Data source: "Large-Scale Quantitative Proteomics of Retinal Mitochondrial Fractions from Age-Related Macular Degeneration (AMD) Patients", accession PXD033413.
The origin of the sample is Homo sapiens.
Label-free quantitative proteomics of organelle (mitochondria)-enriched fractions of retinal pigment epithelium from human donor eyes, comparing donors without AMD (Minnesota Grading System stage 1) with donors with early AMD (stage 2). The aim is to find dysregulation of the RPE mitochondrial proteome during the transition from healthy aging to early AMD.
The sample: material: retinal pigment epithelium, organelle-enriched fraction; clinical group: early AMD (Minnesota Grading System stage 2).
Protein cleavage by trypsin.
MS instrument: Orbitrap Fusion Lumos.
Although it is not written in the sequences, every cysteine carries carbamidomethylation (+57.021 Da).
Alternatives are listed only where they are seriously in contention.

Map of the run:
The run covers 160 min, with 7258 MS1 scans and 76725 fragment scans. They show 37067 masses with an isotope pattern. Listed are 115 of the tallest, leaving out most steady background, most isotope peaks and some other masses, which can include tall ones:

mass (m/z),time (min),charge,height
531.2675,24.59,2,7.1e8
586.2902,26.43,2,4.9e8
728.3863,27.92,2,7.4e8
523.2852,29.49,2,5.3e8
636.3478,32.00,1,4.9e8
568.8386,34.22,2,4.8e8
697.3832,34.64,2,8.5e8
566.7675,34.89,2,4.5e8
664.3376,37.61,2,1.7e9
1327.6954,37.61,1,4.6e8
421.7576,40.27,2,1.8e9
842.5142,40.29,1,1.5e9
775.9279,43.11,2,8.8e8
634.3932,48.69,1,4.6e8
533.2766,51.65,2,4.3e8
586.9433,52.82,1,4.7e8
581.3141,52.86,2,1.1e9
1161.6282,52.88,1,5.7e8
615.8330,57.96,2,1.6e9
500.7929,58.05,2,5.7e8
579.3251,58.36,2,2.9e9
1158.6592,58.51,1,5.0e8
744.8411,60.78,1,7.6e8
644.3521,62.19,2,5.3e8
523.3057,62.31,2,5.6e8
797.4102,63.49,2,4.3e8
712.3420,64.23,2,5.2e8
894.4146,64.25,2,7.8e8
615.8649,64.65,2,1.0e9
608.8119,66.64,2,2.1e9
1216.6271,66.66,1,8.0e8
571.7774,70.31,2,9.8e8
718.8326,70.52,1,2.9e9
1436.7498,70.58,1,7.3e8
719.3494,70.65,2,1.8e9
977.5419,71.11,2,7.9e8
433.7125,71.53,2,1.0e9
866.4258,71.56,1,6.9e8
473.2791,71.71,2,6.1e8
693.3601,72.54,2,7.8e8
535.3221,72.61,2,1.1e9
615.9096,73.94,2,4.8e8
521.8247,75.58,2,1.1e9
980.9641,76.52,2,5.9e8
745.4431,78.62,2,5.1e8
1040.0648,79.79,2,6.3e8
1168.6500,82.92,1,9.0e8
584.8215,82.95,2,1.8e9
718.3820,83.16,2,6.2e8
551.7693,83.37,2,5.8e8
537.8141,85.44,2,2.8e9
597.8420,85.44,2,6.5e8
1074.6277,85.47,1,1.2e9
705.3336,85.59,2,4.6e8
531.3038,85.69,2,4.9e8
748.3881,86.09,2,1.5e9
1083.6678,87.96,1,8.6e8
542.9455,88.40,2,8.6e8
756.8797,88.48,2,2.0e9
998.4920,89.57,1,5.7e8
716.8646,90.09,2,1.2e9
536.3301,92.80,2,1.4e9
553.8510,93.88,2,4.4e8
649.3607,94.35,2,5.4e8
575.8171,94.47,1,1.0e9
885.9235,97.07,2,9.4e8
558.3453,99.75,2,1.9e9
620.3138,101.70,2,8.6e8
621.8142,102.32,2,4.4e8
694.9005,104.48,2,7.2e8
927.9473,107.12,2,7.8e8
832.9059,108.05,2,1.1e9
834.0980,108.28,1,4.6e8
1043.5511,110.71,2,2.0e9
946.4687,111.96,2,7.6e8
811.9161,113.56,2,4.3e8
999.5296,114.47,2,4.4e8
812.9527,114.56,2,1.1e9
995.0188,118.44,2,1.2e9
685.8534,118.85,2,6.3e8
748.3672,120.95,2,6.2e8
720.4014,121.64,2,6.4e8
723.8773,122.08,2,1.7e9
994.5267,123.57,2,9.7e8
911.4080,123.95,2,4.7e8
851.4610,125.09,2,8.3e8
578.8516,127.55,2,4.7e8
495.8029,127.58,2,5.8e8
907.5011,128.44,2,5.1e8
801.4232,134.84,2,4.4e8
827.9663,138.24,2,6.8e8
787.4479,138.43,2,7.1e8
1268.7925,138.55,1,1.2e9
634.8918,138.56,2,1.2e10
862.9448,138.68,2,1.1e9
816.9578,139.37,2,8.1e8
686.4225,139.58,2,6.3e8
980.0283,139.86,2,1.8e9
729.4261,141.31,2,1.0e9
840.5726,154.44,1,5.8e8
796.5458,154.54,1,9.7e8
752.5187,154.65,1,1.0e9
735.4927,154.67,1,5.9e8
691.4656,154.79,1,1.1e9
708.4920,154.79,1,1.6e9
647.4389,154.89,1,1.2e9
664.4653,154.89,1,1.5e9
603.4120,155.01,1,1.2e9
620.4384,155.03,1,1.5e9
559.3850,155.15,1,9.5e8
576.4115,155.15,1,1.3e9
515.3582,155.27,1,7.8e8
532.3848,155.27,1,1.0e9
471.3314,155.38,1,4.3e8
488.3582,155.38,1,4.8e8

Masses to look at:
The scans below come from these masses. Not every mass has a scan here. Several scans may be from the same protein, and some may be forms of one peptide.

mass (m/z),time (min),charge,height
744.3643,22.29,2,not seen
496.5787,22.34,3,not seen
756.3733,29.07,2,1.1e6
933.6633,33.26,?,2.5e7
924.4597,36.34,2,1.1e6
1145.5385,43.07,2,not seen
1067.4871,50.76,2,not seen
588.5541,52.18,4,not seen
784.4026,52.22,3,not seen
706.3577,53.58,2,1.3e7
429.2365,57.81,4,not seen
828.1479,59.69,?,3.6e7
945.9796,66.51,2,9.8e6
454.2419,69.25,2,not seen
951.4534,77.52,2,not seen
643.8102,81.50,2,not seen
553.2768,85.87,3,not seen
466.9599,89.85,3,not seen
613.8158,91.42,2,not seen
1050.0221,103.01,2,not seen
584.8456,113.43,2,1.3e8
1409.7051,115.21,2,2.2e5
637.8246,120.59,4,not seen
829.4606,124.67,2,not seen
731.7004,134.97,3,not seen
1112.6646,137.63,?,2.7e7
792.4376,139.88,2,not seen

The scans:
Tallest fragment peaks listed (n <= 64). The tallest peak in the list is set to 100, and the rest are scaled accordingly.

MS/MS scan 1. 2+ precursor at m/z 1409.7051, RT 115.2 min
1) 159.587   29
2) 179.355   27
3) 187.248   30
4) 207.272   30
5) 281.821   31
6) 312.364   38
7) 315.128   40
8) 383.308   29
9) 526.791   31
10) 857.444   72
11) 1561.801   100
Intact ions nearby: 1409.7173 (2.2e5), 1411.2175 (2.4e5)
Rank 1: AQDLPADVQTAFPHELEVPALSEGQR, probability 60%
Source protein: Peroxisomal ATPase PEX6 (PEX6, Q13608), if the peptide is right
Fragment annotation: 857.444 -> y8, 1561.801 -> y14, 315.128 -> b3

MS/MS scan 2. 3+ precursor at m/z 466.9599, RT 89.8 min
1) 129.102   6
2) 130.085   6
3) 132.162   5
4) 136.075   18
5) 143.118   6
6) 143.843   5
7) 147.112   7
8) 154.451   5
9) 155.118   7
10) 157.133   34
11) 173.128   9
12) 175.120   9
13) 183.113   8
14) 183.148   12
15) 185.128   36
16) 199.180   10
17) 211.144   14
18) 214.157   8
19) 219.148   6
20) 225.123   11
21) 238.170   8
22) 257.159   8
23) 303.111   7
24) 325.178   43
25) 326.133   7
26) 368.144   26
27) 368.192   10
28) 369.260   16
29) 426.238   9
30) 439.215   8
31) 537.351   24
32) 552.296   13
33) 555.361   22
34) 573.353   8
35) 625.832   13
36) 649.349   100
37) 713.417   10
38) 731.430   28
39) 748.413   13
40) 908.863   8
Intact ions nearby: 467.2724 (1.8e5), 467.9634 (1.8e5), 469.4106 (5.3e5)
Rank 1: RLVVSLGTVDVLK, probability 90%
Source protein: Cytochrome P450 20A1 (CYP20A1, Q6UW02)
Fragment annotation: 147.112 -> y1, 573.353 -> y5, 731.430 -> y7, 369.260 -> b3, 555.361 -> b5, 129.102 -> y1-H2O, 130.085 -> y1-NH3, 713.417 -> y7-H2O, 537.351 -> b5-H2O

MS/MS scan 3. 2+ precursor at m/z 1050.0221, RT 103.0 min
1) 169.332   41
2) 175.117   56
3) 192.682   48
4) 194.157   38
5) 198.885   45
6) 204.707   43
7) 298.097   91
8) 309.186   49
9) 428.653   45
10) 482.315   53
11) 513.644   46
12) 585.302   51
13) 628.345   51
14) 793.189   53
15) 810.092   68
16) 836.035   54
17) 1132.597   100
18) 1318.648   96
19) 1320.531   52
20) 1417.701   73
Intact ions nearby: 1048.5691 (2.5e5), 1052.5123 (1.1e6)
Rank 1: HCALSLVGEPIMYPEINR, probability 90%
Source protein: S-adenosyl-L-methionine-dependent tRNA 4-demethylwyosine synthase TYW1 (TYW1, Q9NV66) (or a close relative)
Fragment annotation: 175.117 -> y1, 628.345 -> y5, 1132.597 -> y9, 1318.648 -> y11, 1417.701 -> y12, 298.097 -> b2

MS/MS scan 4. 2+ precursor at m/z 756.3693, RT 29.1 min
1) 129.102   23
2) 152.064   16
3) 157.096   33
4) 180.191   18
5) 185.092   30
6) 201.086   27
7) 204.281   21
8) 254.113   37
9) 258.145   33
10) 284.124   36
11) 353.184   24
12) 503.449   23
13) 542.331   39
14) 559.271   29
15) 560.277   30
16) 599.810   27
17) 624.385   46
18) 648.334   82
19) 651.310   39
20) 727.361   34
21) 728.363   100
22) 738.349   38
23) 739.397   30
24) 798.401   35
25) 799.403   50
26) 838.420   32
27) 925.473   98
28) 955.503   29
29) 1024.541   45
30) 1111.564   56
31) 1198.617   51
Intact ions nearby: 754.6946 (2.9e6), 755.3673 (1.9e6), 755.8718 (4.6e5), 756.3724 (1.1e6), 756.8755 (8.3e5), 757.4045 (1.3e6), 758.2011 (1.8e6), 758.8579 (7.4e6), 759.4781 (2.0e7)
Rank 1: ESPSSVADDHLVQK, probability 99%
Source protein: Bridge-like lipid transfer protein family member 1 (BLTP1, Q2LD37)
Fragment annotation: 624.385 -> y5, 739.397 -> y6, 925.473 -> y8, 1024.541 -> y9, 1111.564 -> y10, 1198.617 -> y11, 599.810 -> y11²⁺, 648.334 -> y12²⁺, 129.102 -> y1-H2O, 258.145 -> y2-NH3

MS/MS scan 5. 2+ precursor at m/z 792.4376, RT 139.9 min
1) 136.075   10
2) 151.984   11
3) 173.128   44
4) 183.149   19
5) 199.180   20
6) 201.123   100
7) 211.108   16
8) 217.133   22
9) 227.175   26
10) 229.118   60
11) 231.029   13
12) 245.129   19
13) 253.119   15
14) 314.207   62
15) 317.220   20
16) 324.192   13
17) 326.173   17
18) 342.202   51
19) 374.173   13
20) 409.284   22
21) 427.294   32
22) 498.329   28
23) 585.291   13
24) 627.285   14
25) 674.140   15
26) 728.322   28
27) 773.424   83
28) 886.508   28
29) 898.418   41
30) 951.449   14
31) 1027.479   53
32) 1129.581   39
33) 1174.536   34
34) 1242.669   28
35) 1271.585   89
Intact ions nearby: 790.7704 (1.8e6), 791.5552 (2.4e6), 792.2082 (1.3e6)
Rank 1: EVIIDQLPDLMGLK, probability 90%
Source protein: Low-density lipoprotein receptor-related protein 6 (LRP6, O75581)
Fragment annotation: 317.220 -> y3, 773.424 -> y7, 886.508 -> y8, 1129.581 -> y10, 1242.669 -> y11, 229.118 -> b2, 342.202 -> b3, 211.108 -> b2-H2O, 324.192 -> b3-H2O, 201.123 -> a2, 314.207 -> a3, 199.180 -> internal II-CO, 227.175 -> internal II, 326.173 -> internal LPD

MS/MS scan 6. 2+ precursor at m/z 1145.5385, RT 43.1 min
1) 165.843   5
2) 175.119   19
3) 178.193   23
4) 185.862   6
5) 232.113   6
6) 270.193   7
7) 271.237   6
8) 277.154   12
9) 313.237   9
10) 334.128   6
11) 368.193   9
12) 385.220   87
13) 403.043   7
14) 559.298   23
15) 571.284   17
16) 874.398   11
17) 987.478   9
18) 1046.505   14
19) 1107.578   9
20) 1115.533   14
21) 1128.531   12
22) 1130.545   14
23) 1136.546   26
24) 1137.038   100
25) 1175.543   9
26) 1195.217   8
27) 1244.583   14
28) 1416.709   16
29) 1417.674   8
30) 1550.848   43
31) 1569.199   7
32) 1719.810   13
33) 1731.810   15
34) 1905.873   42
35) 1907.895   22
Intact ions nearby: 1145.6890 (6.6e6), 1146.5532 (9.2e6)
Rank 1: RLDGESSELQEQMVEQQQR, probability 99%
Source protein: Myosin-14 (MYH14, Q7Z406)
Fragment annotation: 175.119 -> y1, 559.298 -> y4, 1046.505 -> y8, 1175.543 -> y9, 1416.709 -> y11, 1719.810 -> y14, 1905.873 -> y16, 270.193 -> b2, 385.220 -> b3, 571.284 -> b5, 874.398 -> b8, 987.478 -> b9, 1115.533 -> b10, 1244.583 -> b11, 1731.810 -> b15, 368.193 -> b3-NH3, 1136.546 -> parent-H2O²⁺, 1137.038 -> parent-NH3²⁺

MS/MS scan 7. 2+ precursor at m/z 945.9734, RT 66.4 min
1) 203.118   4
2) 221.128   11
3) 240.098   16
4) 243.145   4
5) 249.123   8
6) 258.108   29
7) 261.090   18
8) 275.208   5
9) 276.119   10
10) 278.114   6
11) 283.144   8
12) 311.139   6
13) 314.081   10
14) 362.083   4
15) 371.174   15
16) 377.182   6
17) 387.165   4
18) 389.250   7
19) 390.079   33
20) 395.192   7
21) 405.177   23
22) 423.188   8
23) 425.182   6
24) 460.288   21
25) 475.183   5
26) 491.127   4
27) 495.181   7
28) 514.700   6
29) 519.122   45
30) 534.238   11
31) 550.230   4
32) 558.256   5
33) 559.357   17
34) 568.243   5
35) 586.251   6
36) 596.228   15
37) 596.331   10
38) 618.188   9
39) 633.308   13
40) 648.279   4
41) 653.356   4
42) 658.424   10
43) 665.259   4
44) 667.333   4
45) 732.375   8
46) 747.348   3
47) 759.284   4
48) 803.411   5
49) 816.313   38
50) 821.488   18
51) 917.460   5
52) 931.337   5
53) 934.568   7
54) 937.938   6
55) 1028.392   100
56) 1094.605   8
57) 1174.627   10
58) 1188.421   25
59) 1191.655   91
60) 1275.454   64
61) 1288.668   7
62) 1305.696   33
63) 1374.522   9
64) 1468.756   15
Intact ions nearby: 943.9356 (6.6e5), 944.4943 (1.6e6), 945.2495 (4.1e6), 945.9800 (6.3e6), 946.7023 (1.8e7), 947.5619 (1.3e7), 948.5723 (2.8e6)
Rank 1: SSTFYNPCIYVVANKK, probability 99%
Source protein: Visual pigment-like receptor peropsin (RRH, O14718)
Fragment annotation: 275.208 -> y2, 389.250 -> y3, 460.288 -> y4, 559.357 -> y5, 658.424 -> y6, 821.488 -> y7, 934.568 -> y8, 1094.605 -> y9, 1191.655 -> y10, 596.331 -> y10²⁺, 1305.696 -> y11, 653.356 -> y11²⁺, 1468.756 -> y12, 276.119 -> b3, 423.188 -> b4, 586.251 -> b5, 1174.627 -> y10-NH3, 1288.668 -> y11-NH3, 258.108 -> b3-H2O, 405.177 -> b4-H2O, 568.243 -> b5-H2O, 395.192 -> a4, 558.256 -> a5, 371.174 -> internal PCI, 425.182 -> internal FYN, 534.238 -> internal PCIY, 633.308 -> internal PCIYV, 732.375 -> internal PCIYVV

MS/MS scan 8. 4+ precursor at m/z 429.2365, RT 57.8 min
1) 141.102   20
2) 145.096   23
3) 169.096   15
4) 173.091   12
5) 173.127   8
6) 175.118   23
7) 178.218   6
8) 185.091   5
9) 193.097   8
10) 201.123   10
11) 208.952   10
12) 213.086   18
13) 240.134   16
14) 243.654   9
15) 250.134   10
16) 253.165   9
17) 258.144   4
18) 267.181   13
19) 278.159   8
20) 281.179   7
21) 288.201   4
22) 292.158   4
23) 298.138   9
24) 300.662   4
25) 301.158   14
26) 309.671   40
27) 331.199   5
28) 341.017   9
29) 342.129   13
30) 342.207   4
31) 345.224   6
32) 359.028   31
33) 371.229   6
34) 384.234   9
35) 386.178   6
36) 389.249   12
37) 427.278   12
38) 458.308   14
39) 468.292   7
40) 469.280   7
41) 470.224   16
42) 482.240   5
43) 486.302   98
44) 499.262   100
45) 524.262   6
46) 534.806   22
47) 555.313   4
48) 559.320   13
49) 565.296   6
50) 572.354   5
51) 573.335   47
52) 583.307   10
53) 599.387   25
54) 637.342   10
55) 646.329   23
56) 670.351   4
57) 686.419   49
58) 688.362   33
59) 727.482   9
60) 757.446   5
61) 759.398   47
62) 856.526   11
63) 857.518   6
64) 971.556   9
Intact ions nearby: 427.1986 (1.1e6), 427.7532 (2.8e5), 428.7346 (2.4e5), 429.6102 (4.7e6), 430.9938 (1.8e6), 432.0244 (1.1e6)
Rank 1: LRNDFPDEKIPTLR, probability 99%
Source protein: Glycerophosphodiester phosphodiesterase 1 (GDE1, Q9NZC3)
Fragment annotation: 175.118 -> y1, 288.201 -> y2, 389.249 -> y3, 486.302 -> y4, 243.654 -> y4²⁺, 599.387 -> y5, 727.482 -> y6, 856.526 -> y7, 971.556 -> y8, 534.806 -> y9²⁺, 384.234 -> b3, 499.262 -> b4, 250.134 -> b4²⁺, 646.329 -> b5, 468.292 -> y4-H2O, 469.280 -> y4-NH3, 253.165 -> b2-NH3, 482.240 -> b4-NH3, 342.129 -> internal PDE, 371.229 -> internal EKI, 386.178 -> internal RND, 470.224 -> internal PDEK, 583.307 -> internal PDEKI

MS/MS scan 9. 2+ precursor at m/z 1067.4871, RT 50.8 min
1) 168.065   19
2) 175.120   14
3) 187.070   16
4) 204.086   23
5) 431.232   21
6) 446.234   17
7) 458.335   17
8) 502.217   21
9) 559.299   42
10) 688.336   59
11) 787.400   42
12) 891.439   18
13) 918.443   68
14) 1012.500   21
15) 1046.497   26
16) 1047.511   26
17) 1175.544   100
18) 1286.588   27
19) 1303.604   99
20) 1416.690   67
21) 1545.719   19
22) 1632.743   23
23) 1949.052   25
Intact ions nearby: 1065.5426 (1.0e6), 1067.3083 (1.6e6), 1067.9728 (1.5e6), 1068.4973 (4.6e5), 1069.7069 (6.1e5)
Compared with scan 6, the neutral mass is about 156.10 Da lighter. Recurring here: scan 6's y1, y4, y8, y9 and y11.
Rank 1: LDGESSELQEQMVEQQQR, probability 99%
Source protein: Myosin-14 (MYH14, Q7Z406)
Fragment annotation: 175.120 -> y1, 431.232 -> y3, 559.299 -> y4, 688.336 -> y5, 787.400 -> y6, 918.443 -> y7, 1046.497 -> y8, 1175.544 -> y9, 1303.604 -> y10, 1416.690 -> y11, 1545.719 -> y12, 1632.743 -> y13, 502.217 -> b5, 1286.588 -> y10-NH3, 187.070 -> internal GE

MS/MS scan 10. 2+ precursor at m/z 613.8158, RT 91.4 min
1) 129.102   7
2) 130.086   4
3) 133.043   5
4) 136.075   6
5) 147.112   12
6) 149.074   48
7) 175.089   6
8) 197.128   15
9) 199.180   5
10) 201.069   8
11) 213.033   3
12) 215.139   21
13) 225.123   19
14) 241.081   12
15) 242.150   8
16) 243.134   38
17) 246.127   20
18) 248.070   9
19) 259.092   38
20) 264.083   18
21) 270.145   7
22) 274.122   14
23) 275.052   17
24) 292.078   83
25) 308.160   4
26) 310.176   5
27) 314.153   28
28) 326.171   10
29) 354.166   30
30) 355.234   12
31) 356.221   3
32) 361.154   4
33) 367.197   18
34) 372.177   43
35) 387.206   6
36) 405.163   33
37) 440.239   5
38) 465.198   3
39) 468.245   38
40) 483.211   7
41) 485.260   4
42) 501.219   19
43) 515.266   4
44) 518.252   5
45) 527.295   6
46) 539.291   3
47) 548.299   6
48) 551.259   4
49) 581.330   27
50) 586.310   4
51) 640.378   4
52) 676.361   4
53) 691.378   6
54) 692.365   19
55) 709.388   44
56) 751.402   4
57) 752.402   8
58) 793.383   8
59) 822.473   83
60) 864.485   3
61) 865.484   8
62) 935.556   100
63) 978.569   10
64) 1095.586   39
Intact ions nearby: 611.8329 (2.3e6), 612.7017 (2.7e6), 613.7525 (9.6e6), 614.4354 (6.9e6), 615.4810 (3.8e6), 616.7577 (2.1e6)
Rank 1: MCLLQITGYK, probability 99%
Source protein: ELMO domain-containing protein 2 (ELMOD2, Q8IZ81)
Fragment annotation: 147.112 -> y1, 310.176 -> y2, 367.197 -> y3, 468.245 -> y4, 581.330 -> y5, 709.388 -> y6, 822.473 -> y7, 935.556 -> y8, 1095.586 -> y9, 548.299 -> y9²⁺, 292.078 -> b2, 405.163 -> b3, 518.252 -> b4, 129.102 -> y1-H2O, 130.086 -> y1-NH3, 691.378 -> y6-H2O, 692.365 -> y6-NH3, 539.291 -> y9-H2O²⁺, 264.083 -> a2, 197.128 -> internal IT-H2O, 215.139 -> internal IT, 242.150 -> internal LQ, 246.127 -> internal CL-CO, 274.122 -> internal CL, 355.234 -> internal LLQ, 387.206 -> internal CLL, 515.266 -> internal CLLQ, 133.043 -> imm C(cam), 136.075 -> imm Y

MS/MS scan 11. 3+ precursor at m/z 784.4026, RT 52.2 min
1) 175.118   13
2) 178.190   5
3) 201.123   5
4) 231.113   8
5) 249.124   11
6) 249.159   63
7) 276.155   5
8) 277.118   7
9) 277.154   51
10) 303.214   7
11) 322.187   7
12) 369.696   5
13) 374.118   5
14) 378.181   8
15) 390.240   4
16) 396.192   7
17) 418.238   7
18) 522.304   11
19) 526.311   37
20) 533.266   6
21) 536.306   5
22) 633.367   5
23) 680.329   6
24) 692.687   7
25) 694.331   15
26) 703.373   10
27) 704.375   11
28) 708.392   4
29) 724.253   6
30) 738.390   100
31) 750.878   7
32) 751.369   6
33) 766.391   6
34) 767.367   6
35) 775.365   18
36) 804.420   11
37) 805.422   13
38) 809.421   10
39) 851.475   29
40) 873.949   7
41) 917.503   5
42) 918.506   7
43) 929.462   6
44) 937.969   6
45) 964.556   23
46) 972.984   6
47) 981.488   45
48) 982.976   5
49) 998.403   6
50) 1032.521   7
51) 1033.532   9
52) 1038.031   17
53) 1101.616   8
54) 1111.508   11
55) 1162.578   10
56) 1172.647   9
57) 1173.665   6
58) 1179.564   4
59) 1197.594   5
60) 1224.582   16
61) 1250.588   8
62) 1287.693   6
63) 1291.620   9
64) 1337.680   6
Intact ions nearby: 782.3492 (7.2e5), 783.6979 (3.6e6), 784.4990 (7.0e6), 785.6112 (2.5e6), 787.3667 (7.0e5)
Rank 1: LYISQESDKDAHLIPDHTIR, probability 99%
Source protein: Phosphatidylinositol 4-kinase alpha (PI4KA, P42356)
Fragment annotation: 175.118 -> y1, 526.311 -> y4, 738.390 -> y6, 369.696 -> y6²⁺, 851.475 -> y7, 964.556 -> y8, 1101.616 -> y9, 1172.647 -> y10, 1287.693 -> y11, 708.392 -> y12²⁺, 809.421 -> y14²⁺, 873.949 -> y15²⁺, 937.969 -> y16²⁺, 981.488 -> y17²⁺, 1038.031 -> y18²⁺, 277.154 -> b2, 390.240 -> b3, 1179.564 -> b10, 1250.588 -> b11, 694.331 -> b12²⁺, 750.878 -> b13²⁺, 1032.521 -> b18²⁺, 929.462 -> y16-NH3²⁺, 972.984 -> b17-H2O²⁺, 249.159 -> a2, 201.123 -> internal IS, 322.187 -> internal AHL
Apparently also in the isolation window: EFEEDLTGIDDRK/2 at m/z 783.87, with 277.118 -> b2, 303.214 -> y2, 418.238 -> y3, 533.266 -> y4, 703.373 -> y6, 804.420 -> y7, 917.503 -> y8

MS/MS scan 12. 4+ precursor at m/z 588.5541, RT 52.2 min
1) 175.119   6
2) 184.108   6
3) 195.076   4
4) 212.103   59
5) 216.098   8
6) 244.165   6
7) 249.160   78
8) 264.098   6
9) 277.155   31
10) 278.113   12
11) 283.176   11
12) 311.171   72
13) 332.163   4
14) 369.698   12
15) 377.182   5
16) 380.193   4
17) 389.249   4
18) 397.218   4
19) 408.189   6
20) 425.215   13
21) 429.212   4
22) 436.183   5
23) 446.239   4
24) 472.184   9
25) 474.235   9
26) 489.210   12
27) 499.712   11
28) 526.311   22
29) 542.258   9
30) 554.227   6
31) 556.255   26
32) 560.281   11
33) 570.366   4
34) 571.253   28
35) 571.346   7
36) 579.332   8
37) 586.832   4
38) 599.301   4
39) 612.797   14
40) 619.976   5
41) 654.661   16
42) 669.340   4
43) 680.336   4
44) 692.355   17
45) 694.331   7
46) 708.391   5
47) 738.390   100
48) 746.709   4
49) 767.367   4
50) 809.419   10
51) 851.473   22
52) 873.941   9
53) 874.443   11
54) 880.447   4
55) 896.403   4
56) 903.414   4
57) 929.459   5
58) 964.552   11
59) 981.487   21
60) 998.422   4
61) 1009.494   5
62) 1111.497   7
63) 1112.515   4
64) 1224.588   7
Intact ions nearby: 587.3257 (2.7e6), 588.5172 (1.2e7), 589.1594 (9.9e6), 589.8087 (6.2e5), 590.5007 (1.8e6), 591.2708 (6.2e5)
Same neutral mass as scan 11, in a different charge state and at about the same time. Recurring here: scan 11's y6, y6²⁺, y7, y8, y12²⁺, y14²⁺, y15²⁺ and y17²⁺.
Rank 1: LYISQESDKDAHLIPDHTIR, probability 99%
Source protein: Phosphatidylinositol 4-kinase alpha (PI4KA, P42356)
Fragment annotation: 175.119 -> y1, 389.249 -> y3, 526.311 -> y4, 738.390 -> y6, 369.698 -> y6²⁺, 851.473 -> y7, 964.552 -> y8, 586.832 -> y10²⁺, 708.391 -> y12²⁺, 809.419 -> y14²⁺, 873.941 -> y15²⁺, 981.487 -> y17²⁺, 654.661 -> y17³⁺, 692.355 -> y18³⁺, 746.709 -> y19³⁺, 560.281 -> y19⁴⁺, 277.155 -> b2, 694.331 -> b12²⁺, 929.459 -> y16-NH3²⁺, 249.160 -> a2, 216.098 -> internal SQ, 874.443 -> y15²⁺ iso1

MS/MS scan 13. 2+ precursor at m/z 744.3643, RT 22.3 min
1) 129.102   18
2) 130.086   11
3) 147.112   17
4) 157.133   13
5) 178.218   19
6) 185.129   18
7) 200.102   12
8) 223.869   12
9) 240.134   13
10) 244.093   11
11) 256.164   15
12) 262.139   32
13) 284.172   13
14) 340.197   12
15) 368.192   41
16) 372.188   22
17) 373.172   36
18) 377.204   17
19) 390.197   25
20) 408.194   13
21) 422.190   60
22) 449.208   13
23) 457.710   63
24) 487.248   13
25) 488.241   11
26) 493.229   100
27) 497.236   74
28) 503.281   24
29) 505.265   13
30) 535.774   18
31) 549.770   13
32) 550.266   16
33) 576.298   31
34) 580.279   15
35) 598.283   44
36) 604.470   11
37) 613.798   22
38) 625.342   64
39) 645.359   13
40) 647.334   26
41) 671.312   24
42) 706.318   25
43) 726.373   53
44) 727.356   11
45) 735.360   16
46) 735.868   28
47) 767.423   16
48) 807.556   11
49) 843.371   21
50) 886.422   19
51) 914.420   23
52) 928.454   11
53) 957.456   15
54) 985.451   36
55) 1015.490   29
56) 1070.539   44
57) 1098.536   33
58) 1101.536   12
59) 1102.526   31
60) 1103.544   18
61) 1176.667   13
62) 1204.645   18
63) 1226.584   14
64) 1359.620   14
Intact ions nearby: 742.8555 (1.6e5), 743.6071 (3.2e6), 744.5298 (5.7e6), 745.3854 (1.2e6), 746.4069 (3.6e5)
Rank 1: RYEQEHAAIQDK, probability 99%
Source protein: MICOS complex subunit MIC25 (CHCHD6, Q9BRQ6)
Fragment annotation: 147.112 -> y1, 262.139 -> y2, 390.197 -> y3, 503.281 -> y4, 645.359 -> y6, 449.208 -> b3, 706.318 -> b5, 843.371 -> b6, 422.190 -> b6²⁺, 914.420 -> b7, 457.710 -> b7²⁺, 985.451 -> b8, 493.229 -> b8²⁺, 1098.536 -> b9, 549.770 -> b9²⁺, 1226.584 -> b10, 613.798 -> b10²⁺, 671.312 -> b11²⁺, 129.102 -> y1-H2O, 130.086 -> y1-NH3, 372.188 -> y3-H2O, 373.172 -> y3-NH3, 957.456 -> a8, 1070.539 -> a9, 735.360 -> parent-H2O²⁺, 157.133 -> internal AI-CO, 185.129 -> internal AI, 244.093 -> internal QD, 256.164 -> internal AAI, 735.868 -> parent-H2O²⁺ iso1

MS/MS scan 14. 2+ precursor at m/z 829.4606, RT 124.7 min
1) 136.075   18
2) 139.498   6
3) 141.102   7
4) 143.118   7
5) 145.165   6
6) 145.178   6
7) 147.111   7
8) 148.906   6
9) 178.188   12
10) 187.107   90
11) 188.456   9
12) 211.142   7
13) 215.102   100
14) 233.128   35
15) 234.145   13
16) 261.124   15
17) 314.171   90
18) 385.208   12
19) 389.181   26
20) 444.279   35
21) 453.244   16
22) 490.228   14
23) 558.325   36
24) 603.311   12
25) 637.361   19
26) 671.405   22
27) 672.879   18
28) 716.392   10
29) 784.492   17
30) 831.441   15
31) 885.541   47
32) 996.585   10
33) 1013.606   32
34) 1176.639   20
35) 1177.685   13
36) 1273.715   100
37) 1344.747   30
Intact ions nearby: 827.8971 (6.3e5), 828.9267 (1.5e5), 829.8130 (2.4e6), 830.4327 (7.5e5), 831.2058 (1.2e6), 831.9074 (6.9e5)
Rank 1: DVVAPYQTLLNPLSK, probability 99%
Source protein: Transient receptor potential cation channel subfamily M member 7 (TRPM7, Q96QT4)
Fragment annotation: 147.111 -> y1, 234.145 -> y2, 444.279 -> y4, 558.325 -> y5, 671.405 -> y6, 784.492 -> y7, 885.541 -> y8, 1013.606 -> y9, 1273.715 -> y11, 637.361 -> y11²⁺, 1344.747 -> y12, 672.879 -> y12²⁺, 215.102 -> b2, 314.171 -> b3, 385.208 -> b4, 187.107 -> a2, 211.142 -> internal PL, 233.128 -> internal PY-CO, 261.124 -> internal PY, 389.181 -> internal PYQ, 490.228 -> internal PYQT, 603.311 -> internal PYQTL, 716.392 -> internal PYQTLL, 136.075 -> imm Y

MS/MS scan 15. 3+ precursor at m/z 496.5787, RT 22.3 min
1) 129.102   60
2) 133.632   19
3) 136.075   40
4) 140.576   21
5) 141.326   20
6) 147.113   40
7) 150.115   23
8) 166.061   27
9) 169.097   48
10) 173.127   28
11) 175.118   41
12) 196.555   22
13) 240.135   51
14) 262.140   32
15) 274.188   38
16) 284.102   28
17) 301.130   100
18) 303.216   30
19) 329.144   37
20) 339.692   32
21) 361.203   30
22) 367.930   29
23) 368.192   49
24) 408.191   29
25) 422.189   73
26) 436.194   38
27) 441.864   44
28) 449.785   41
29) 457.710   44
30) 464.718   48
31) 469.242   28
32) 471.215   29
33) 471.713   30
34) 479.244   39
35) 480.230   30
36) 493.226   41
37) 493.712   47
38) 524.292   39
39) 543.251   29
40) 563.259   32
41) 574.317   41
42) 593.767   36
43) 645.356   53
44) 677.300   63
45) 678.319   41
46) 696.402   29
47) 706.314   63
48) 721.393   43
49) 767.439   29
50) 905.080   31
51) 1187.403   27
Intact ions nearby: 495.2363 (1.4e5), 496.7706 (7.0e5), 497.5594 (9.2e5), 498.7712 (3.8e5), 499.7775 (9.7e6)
Same neutral mass as scan 13, at another charge and at about the same time. Recurring here: that scan's b5, b6²⁺, b7²⁺, b8²⁺, y1, y2 and y6.
Rank 1: RYEQEHAAIQDK, probability 99%
Source protein: MICOS complex subunit MIC25 (CHCHD6, Q9BRQ6)
Fragment annotation: 147.113 -> y1, 262.140 -> y2, 574.317 -> y5, 645.356 -> y6, 706.314 -> b5, 422.189 -> b6²⁺, 457.710 -> b7²⁺, 493.226 -> b8²⁺, 129.102 -> y1-H2O, 678.319 -> a5, 136.075 -> imm Y

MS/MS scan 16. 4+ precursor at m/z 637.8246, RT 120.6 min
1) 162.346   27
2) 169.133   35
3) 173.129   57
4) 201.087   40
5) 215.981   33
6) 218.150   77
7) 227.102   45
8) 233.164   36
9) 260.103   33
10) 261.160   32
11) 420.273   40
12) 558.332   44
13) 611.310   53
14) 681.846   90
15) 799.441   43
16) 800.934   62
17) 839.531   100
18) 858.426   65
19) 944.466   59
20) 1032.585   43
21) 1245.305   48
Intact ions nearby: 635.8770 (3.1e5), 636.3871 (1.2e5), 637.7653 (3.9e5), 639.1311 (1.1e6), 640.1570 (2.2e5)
Rank 1: EALFSLGPEELGLFEDKDKPDAK, probability 60%
Source protein: Ubiquitin carboxyl-terminal hydrolase 40 (USP40, Q9NVE5), if the peptide is right
Fragment annotation: 218.150 -> y2, 558.332 -> y5, 681.846 -> y12²⁺, 201.087 -> b2, 944.466 -> b9, 858.426 -> y15-H2O²⁺

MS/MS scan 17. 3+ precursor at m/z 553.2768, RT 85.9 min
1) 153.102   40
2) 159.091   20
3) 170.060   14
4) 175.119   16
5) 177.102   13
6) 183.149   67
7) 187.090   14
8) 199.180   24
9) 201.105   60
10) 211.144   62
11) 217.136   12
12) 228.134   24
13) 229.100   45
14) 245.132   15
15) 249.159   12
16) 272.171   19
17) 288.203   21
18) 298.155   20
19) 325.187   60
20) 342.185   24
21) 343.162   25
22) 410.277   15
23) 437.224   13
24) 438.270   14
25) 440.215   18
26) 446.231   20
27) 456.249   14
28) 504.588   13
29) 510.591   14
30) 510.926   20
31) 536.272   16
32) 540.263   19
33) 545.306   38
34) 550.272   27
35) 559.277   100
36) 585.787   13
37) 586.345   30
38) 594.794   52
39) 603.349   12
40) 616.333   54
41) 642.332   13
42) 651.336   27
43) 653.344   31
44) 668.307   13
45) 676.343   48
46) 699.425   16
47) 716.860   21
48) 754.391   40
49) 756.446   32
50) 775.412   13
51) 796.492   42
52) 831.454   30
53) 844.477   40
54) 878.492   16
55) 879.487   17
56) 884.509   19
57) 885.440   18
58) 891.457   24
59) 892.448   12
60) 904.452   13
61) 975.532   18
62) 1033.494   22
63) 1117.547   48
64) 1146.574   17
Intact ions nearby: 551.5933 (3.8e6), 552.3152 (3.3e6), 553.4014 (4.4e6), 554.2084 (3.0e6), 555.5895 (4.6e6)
Rank 1: GAPMLAPEHTLMSFR, probability 99%
Source protein: Glycerophosphodiester phosphodiesterase domain-containing protein 5 (GDPD5, Q8WTR4)
Fragment annotation: 175.119 -> y1, 540.263 -> y4, 653.344 -> y5, 754.391 -> y6, 891.457 -> y7, 446.231 -> y7²⁺, 1117.547 -> y9, 559.277 -> y9²⁺, 594.794 -> y10²⁺, 651.336 -> y11²⁺, 716.860 -> y12²⁺, 510.591 -> y13³⁺, 904.452 -> b9, 437.224 -> y7-H2O²⁺, 550.272 -> y9-H2O²⁺, 585.787 -> y10-H2O²⁺, 642.332 -> y11-H2O²⁺, 342.185 -> internal PML, 510.926 -> y13³⁺ iso1

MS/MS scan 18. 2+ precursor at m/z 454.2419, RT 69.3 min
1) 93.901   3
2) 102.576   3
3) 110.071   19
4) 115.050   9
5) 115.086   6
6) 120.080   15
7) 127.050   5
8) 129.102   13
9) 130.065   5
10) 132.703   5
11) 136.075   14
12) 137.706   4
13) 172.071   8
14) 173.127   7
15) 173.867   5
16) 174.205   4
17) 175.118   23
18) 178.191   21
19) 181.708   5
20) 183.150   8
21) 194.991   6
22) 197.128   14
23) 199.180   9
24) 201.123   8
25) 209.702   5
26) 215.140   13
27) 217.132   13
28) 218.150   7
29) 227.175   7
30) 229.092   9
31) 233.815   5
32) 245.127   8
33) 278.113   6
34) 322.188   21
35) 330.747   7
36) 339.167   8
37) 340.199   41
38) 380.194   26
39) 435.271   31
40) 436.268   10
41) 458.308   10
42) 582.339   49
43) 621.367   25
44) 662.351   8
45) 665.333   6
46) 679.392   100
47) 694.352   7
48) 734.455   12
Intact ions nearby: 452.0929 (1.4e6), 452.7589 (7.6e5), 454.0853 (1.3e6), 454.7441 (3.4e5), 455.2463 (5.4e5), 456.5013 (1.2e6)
Rank 1: GGNPFLFR, probability 99%
Source protein: Protein Njmu-R1 (C17orf75, Q9HAS0)
Fragment annotation: 175.118 -> y1, 322.188 -> y2, 435.271 -> y3, 582.339 -> y4, 679.392 -> y5, 340.199 -> y5²⁺, 115.050 -> b2, 229.092 -> b3, 172.071 -> internal GN, 217.132 -> internal PF-CO, 245.127 -> internal PF, 120.080 -> imm F

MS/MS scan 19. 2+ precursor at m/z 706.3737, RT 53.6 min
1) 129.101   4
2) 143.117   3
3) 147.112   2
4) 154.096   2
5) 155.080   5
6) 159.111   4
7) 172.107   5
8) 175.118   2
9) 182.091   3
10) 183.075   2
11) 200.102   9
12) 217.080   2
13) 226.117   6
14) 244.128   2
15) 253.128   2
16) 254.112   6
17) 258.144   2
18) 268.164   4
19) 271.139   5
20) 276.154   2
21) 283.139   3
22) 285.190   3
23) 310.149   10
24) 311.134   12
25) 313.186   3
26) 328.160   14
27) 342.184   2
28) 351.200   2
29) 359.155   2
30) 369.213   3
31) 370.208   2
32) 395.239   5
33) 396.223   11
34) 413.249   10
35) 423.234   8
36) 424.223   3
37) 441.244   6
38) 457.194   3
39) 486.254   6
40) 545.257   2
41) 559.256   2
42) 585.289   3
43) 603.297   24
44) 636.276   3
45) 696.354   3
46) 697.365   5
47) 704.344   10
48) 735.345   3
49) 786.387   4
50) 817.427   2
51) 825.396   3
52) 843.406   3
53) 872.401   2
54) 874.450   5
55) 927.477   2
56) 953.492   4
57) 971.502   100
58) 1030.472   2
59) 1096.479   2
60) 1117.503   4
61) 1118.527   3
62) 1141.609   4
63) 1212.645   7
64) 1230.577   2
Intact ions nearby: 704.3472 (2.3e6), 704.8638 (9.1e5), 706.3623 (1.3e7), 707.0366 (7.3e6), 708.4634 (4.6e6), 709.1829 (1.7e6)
Rank 1: QAAGIPGITPTEEK, probability 99%
Source protein: Cytochrome P450 20A1 (CYP20A1, Q6UW02)
Fragment annotation: 147.112 -> y1, 276.154 -> y2, 603.297 -> y5, 704.344 -> y6, 817.427 -> y7, 874.450 -> y8, 971.502 -> y9, 486.254 -> y9²⁺, 1141.609 -> y11, 1212.645 -> y12, 200.102 -> b2, 271.139 -> b3, 328.160 -> b4, 441.244 -> b5, 129.101 -> y1-H2O, 258.144 -> y2-H2O, 585.289 -> y5-H2O, 953.492 -> y9-H2O, 182.091 -> b2-H2O, 183.075 -> b2-NH3, 253.128 -> b3-H2O, 254.112 -> b3-NH3, 310.149 -> b4-H2O, 311.134 -> b4-NH3, 423.234 -> b5-H2O, 172.107 -> a2, 413.249 -> a5, 697.365 -> parent-H2O²⁺, 155.080 -> internal PG, 268.164 -> internal GIP, 313.186 -> internal AAGI, 369.213 -> internal PGIT, 457.194 -> internal PTEE
Apparently also in the isolation window: SVDKDPMLLSGTHVMEGSGR/3 at m/z 706.01, with 175.118 -> y1, 545.257 -> b5, 636.276 -> y6, 735.345 -> y7, 872.401 -> y8, 1030.472 -> y10, 1117.503 -> y11, 1230.577 -> y12

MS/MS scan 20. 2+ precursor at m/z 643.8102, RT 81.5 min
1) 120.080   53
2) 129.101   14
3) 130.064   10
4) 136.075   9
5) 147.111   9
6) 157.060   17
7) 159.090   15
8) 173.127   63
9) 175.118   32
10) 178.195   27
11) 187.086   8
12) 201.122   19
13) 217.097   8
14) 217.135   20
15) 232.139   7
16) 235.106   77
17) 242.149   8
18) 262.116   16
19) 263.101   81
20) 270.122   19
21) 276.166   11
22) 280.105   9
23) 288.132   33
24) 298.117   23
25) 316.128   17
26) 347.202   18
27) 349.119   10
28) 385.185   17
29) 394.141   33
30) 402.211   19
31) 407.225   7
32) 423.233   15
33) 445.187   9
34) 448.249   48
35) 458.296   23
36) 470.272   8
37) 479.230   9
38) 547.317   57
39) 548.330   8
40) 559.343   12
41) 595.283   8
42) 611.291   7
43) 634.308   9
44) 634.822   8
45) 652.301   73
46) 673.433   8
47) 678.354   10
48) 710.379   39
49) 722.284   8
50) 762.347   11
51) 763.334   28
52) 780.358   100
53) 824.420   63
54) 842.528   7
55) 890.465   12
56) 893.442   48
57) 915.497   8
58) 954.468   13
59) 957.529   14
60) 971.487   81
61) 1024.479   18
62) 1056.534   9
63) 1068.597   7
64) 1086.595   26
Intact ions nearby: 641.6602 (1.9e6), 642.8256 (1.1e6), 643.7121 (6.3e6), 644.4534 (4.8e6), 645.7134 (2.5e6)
Rank 1: EWFNYVTATR, probability 99%
Source protein: Bridge-like lipid transfer protein family member 1 (BLTP1, Q2LD37)
Fragment annotation: 175.118 -> y1, 276.166 -> y2, 347.202 -> y3, 448.249 -> y4, 547.317 -> y5, 710.379 -> y6, 824.420 -> y7, 971.487 -> y8, 316.128 -> b2, 954.468 -> y8-NH3, 298.117 -> b2-H2O, 445.187 -> b3-H2O, 722.284 -> b5-H2O, 288.132 -> a2, 120.080 -> imm F, 136.075 -> imm Y, 159.090 -> imm W
Apparently also in the isolation window: DFMIQGGDFTR/2 at m/z 643.79, with 263.101 -> b2, 394.141 -> b3, 423.233 -> y3, 595.283 -> y5, 652.301 -> y6, 780.358 -> y7, 893.442 -> y8, 1024.479 -> y9

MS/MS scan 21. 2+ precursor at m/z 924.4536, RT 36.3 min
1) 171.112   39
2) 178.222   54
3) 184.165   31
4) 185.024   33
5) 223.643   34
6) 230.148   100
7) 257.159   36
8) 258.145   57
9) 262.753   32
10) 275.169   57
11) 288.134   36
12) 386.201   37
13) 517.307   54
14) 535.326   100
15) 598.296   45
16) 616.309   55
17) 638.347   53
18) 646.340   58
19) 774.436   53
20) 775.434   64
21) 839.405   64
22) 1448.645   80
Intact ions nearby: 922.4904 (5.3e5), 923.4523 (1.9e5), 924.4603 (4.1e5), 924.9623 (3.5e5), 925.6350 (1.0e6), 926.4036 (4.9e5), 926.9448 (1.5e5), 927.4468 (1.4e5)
Rank 1: AVTKDEDEWKELEQK, probability 90%
Source protein: Protein CDV3 homolog (CDV3, Q9UKY7)
Fragment annotation: 275.169 -> y2, 517.307 -> y4, 646.340 -> y5, 774.436 -> y6, 1448.645 -> y11, 839.405 -> y13²⁺, 171.112 -> b2, 257.159 -> y2-H2O, 258.145 -> y2-NH3, 386.201 -> y3-H2O, 230.148 -> internal TK

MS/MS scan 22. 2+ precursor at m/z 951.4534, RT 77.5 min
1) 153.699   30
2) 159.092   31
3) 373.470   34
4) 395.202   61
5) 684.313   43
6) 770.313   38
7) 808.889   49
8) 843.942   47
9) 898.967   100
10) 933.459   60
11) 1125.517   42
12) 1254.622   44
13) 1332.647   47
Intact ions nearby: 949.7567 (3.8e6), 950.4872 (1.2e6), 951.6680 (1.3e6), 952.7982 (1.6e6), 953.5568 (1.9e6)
Rank 1: LGDHFNQAIEEWSVEK, probability 90%
Source protein: Transient receptor potential cation channel subfamily M member 7 (TRPM7, Q96QT4)
Fragment annotation: 1332.647 -> y11, 808.889 -> y13²⁺, 684.313 -> b6, 1125.517 -> b10, 159.092 -> imm W

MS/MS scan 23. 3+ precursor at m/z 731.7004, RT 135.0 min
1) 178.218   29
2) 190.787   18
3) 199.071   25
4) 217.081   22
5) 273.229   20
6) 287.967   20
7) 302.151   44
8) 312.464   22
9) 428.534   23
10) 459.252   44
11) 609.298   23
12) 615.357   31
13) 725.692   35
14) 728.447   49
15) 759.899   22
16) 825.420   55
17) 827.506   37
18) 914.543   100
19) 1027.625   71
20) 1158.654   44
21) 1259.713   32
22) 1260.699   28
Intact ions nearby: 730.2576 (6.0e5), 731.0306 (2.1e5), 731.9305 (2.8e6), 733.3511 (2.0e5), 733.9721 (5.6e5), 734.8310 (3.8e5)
Rank 1: QSLSEMEETMLSVLRPSQK, probability 90%
Source protein: Bridge-like lipid transfer protein family member 1 (BLTP1, Q2LD37)
Fragment annotation: 459.252 -> y4, 615.357 -> y5, 728.447 -> y6, 827.506 -> y7, 914.543 -> y8, 1027.625 -> y9, 1158.654 -> y10, 1259.713 -> y11, 199.071 -> b2-NH3, 725.692 -> parent-H2O³⁺, 217.081 -> internal SE

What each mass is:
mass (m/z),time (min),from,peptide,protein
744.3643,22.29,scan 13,RYEQEHAAIQDK,CHCHD6
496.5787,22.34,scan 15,RYEQEHAAIQDK,CHCHD6
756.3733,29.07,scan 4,ESPSSVADDHLVQK,BLTP1
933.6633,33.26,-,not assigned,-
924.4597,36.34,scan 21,AVTKDEDEWKELEQK,CDV3
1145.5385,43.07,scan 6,RLDGESSELQEQMVEQQQR,MYH14
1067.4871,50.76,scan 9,LDGESSELQEQMVEQQQR,MYH14
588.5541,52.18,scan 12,LYISQESDKDAHLIPDHTIR,PI4KA
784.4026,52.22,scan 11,LYISQESDKDAHLIPDHTIR,PI4KA
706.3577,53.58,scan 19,QAAGIPGITPTEEK,CYP20A1
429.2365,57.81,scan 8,LRNDFPDEKIPTLR,GDE1
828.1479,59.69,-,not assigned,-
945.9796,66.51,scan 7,SSTFYNPCIYVVANKK,RRH
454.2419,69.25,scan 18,GGNPFLFR,C17orf75
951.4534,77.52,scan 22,LGDHFNQAIEEWSVEK,TRPM7
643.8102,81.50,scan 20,EWFNYVTATR,BLTP1
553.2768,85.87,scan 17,GAPMLAPEHTLMSFR,GDPD5
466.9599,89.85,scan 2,RLVVSLGTVDVLK,CYP20A1
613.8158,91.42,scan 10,MCLLQITGYK,ELMOD2
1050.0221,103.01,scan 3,HCALSLVGEPIMYPEINR,TYW1 (or a close relative)
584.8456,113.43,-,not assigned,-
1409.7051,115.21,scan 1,AQDLPADVQTAFPHELEVPALSEGQR (uncertain),"PEX6, if the peptide is right"
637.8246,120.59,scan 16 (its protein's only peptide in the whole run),EALFSLGPEELGLFEDKDKPDAK (uncertain),"USP40, if the peptide is right (rests on one peptide)"
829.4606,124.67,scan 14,DVVAPYQTLLNPLSK,TRPM7
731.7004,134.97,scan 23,QSLSEMEETMLSVLRPSQK,BLTP1
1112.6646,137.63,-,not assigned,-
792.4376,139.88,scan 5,EVIIDQLPDLMGLK,LRP6

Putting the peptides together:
- Scans 2 and 19: 2 peptides of Cytochrome P450 20A1 (CYP20A1, Q6UW02). These scans cover residues 28-41 and 76-88 of its 462 residues.
- Scans 4, 20 and 23: 3 peptides of Bridge-like lipid transfer protein family member 1 (BLTP1, Q2LD37). These scans cover residues 678-696, 1251-1264 and 4757-4766 of its 5005 residues.
- Scans 6 and 9: 2 peptides of Myosin-14 (MYH14, Q7Z406). These scans cover residues 1076-1094 of its 1995 residues.
- Scans 14 and 22: 2 peptides of Transient receptor potential cation channel subfamily M member 7 (TRPM7, Q96QT4). These scans cover residues 67-82 and 220-234 of its 1865 residues.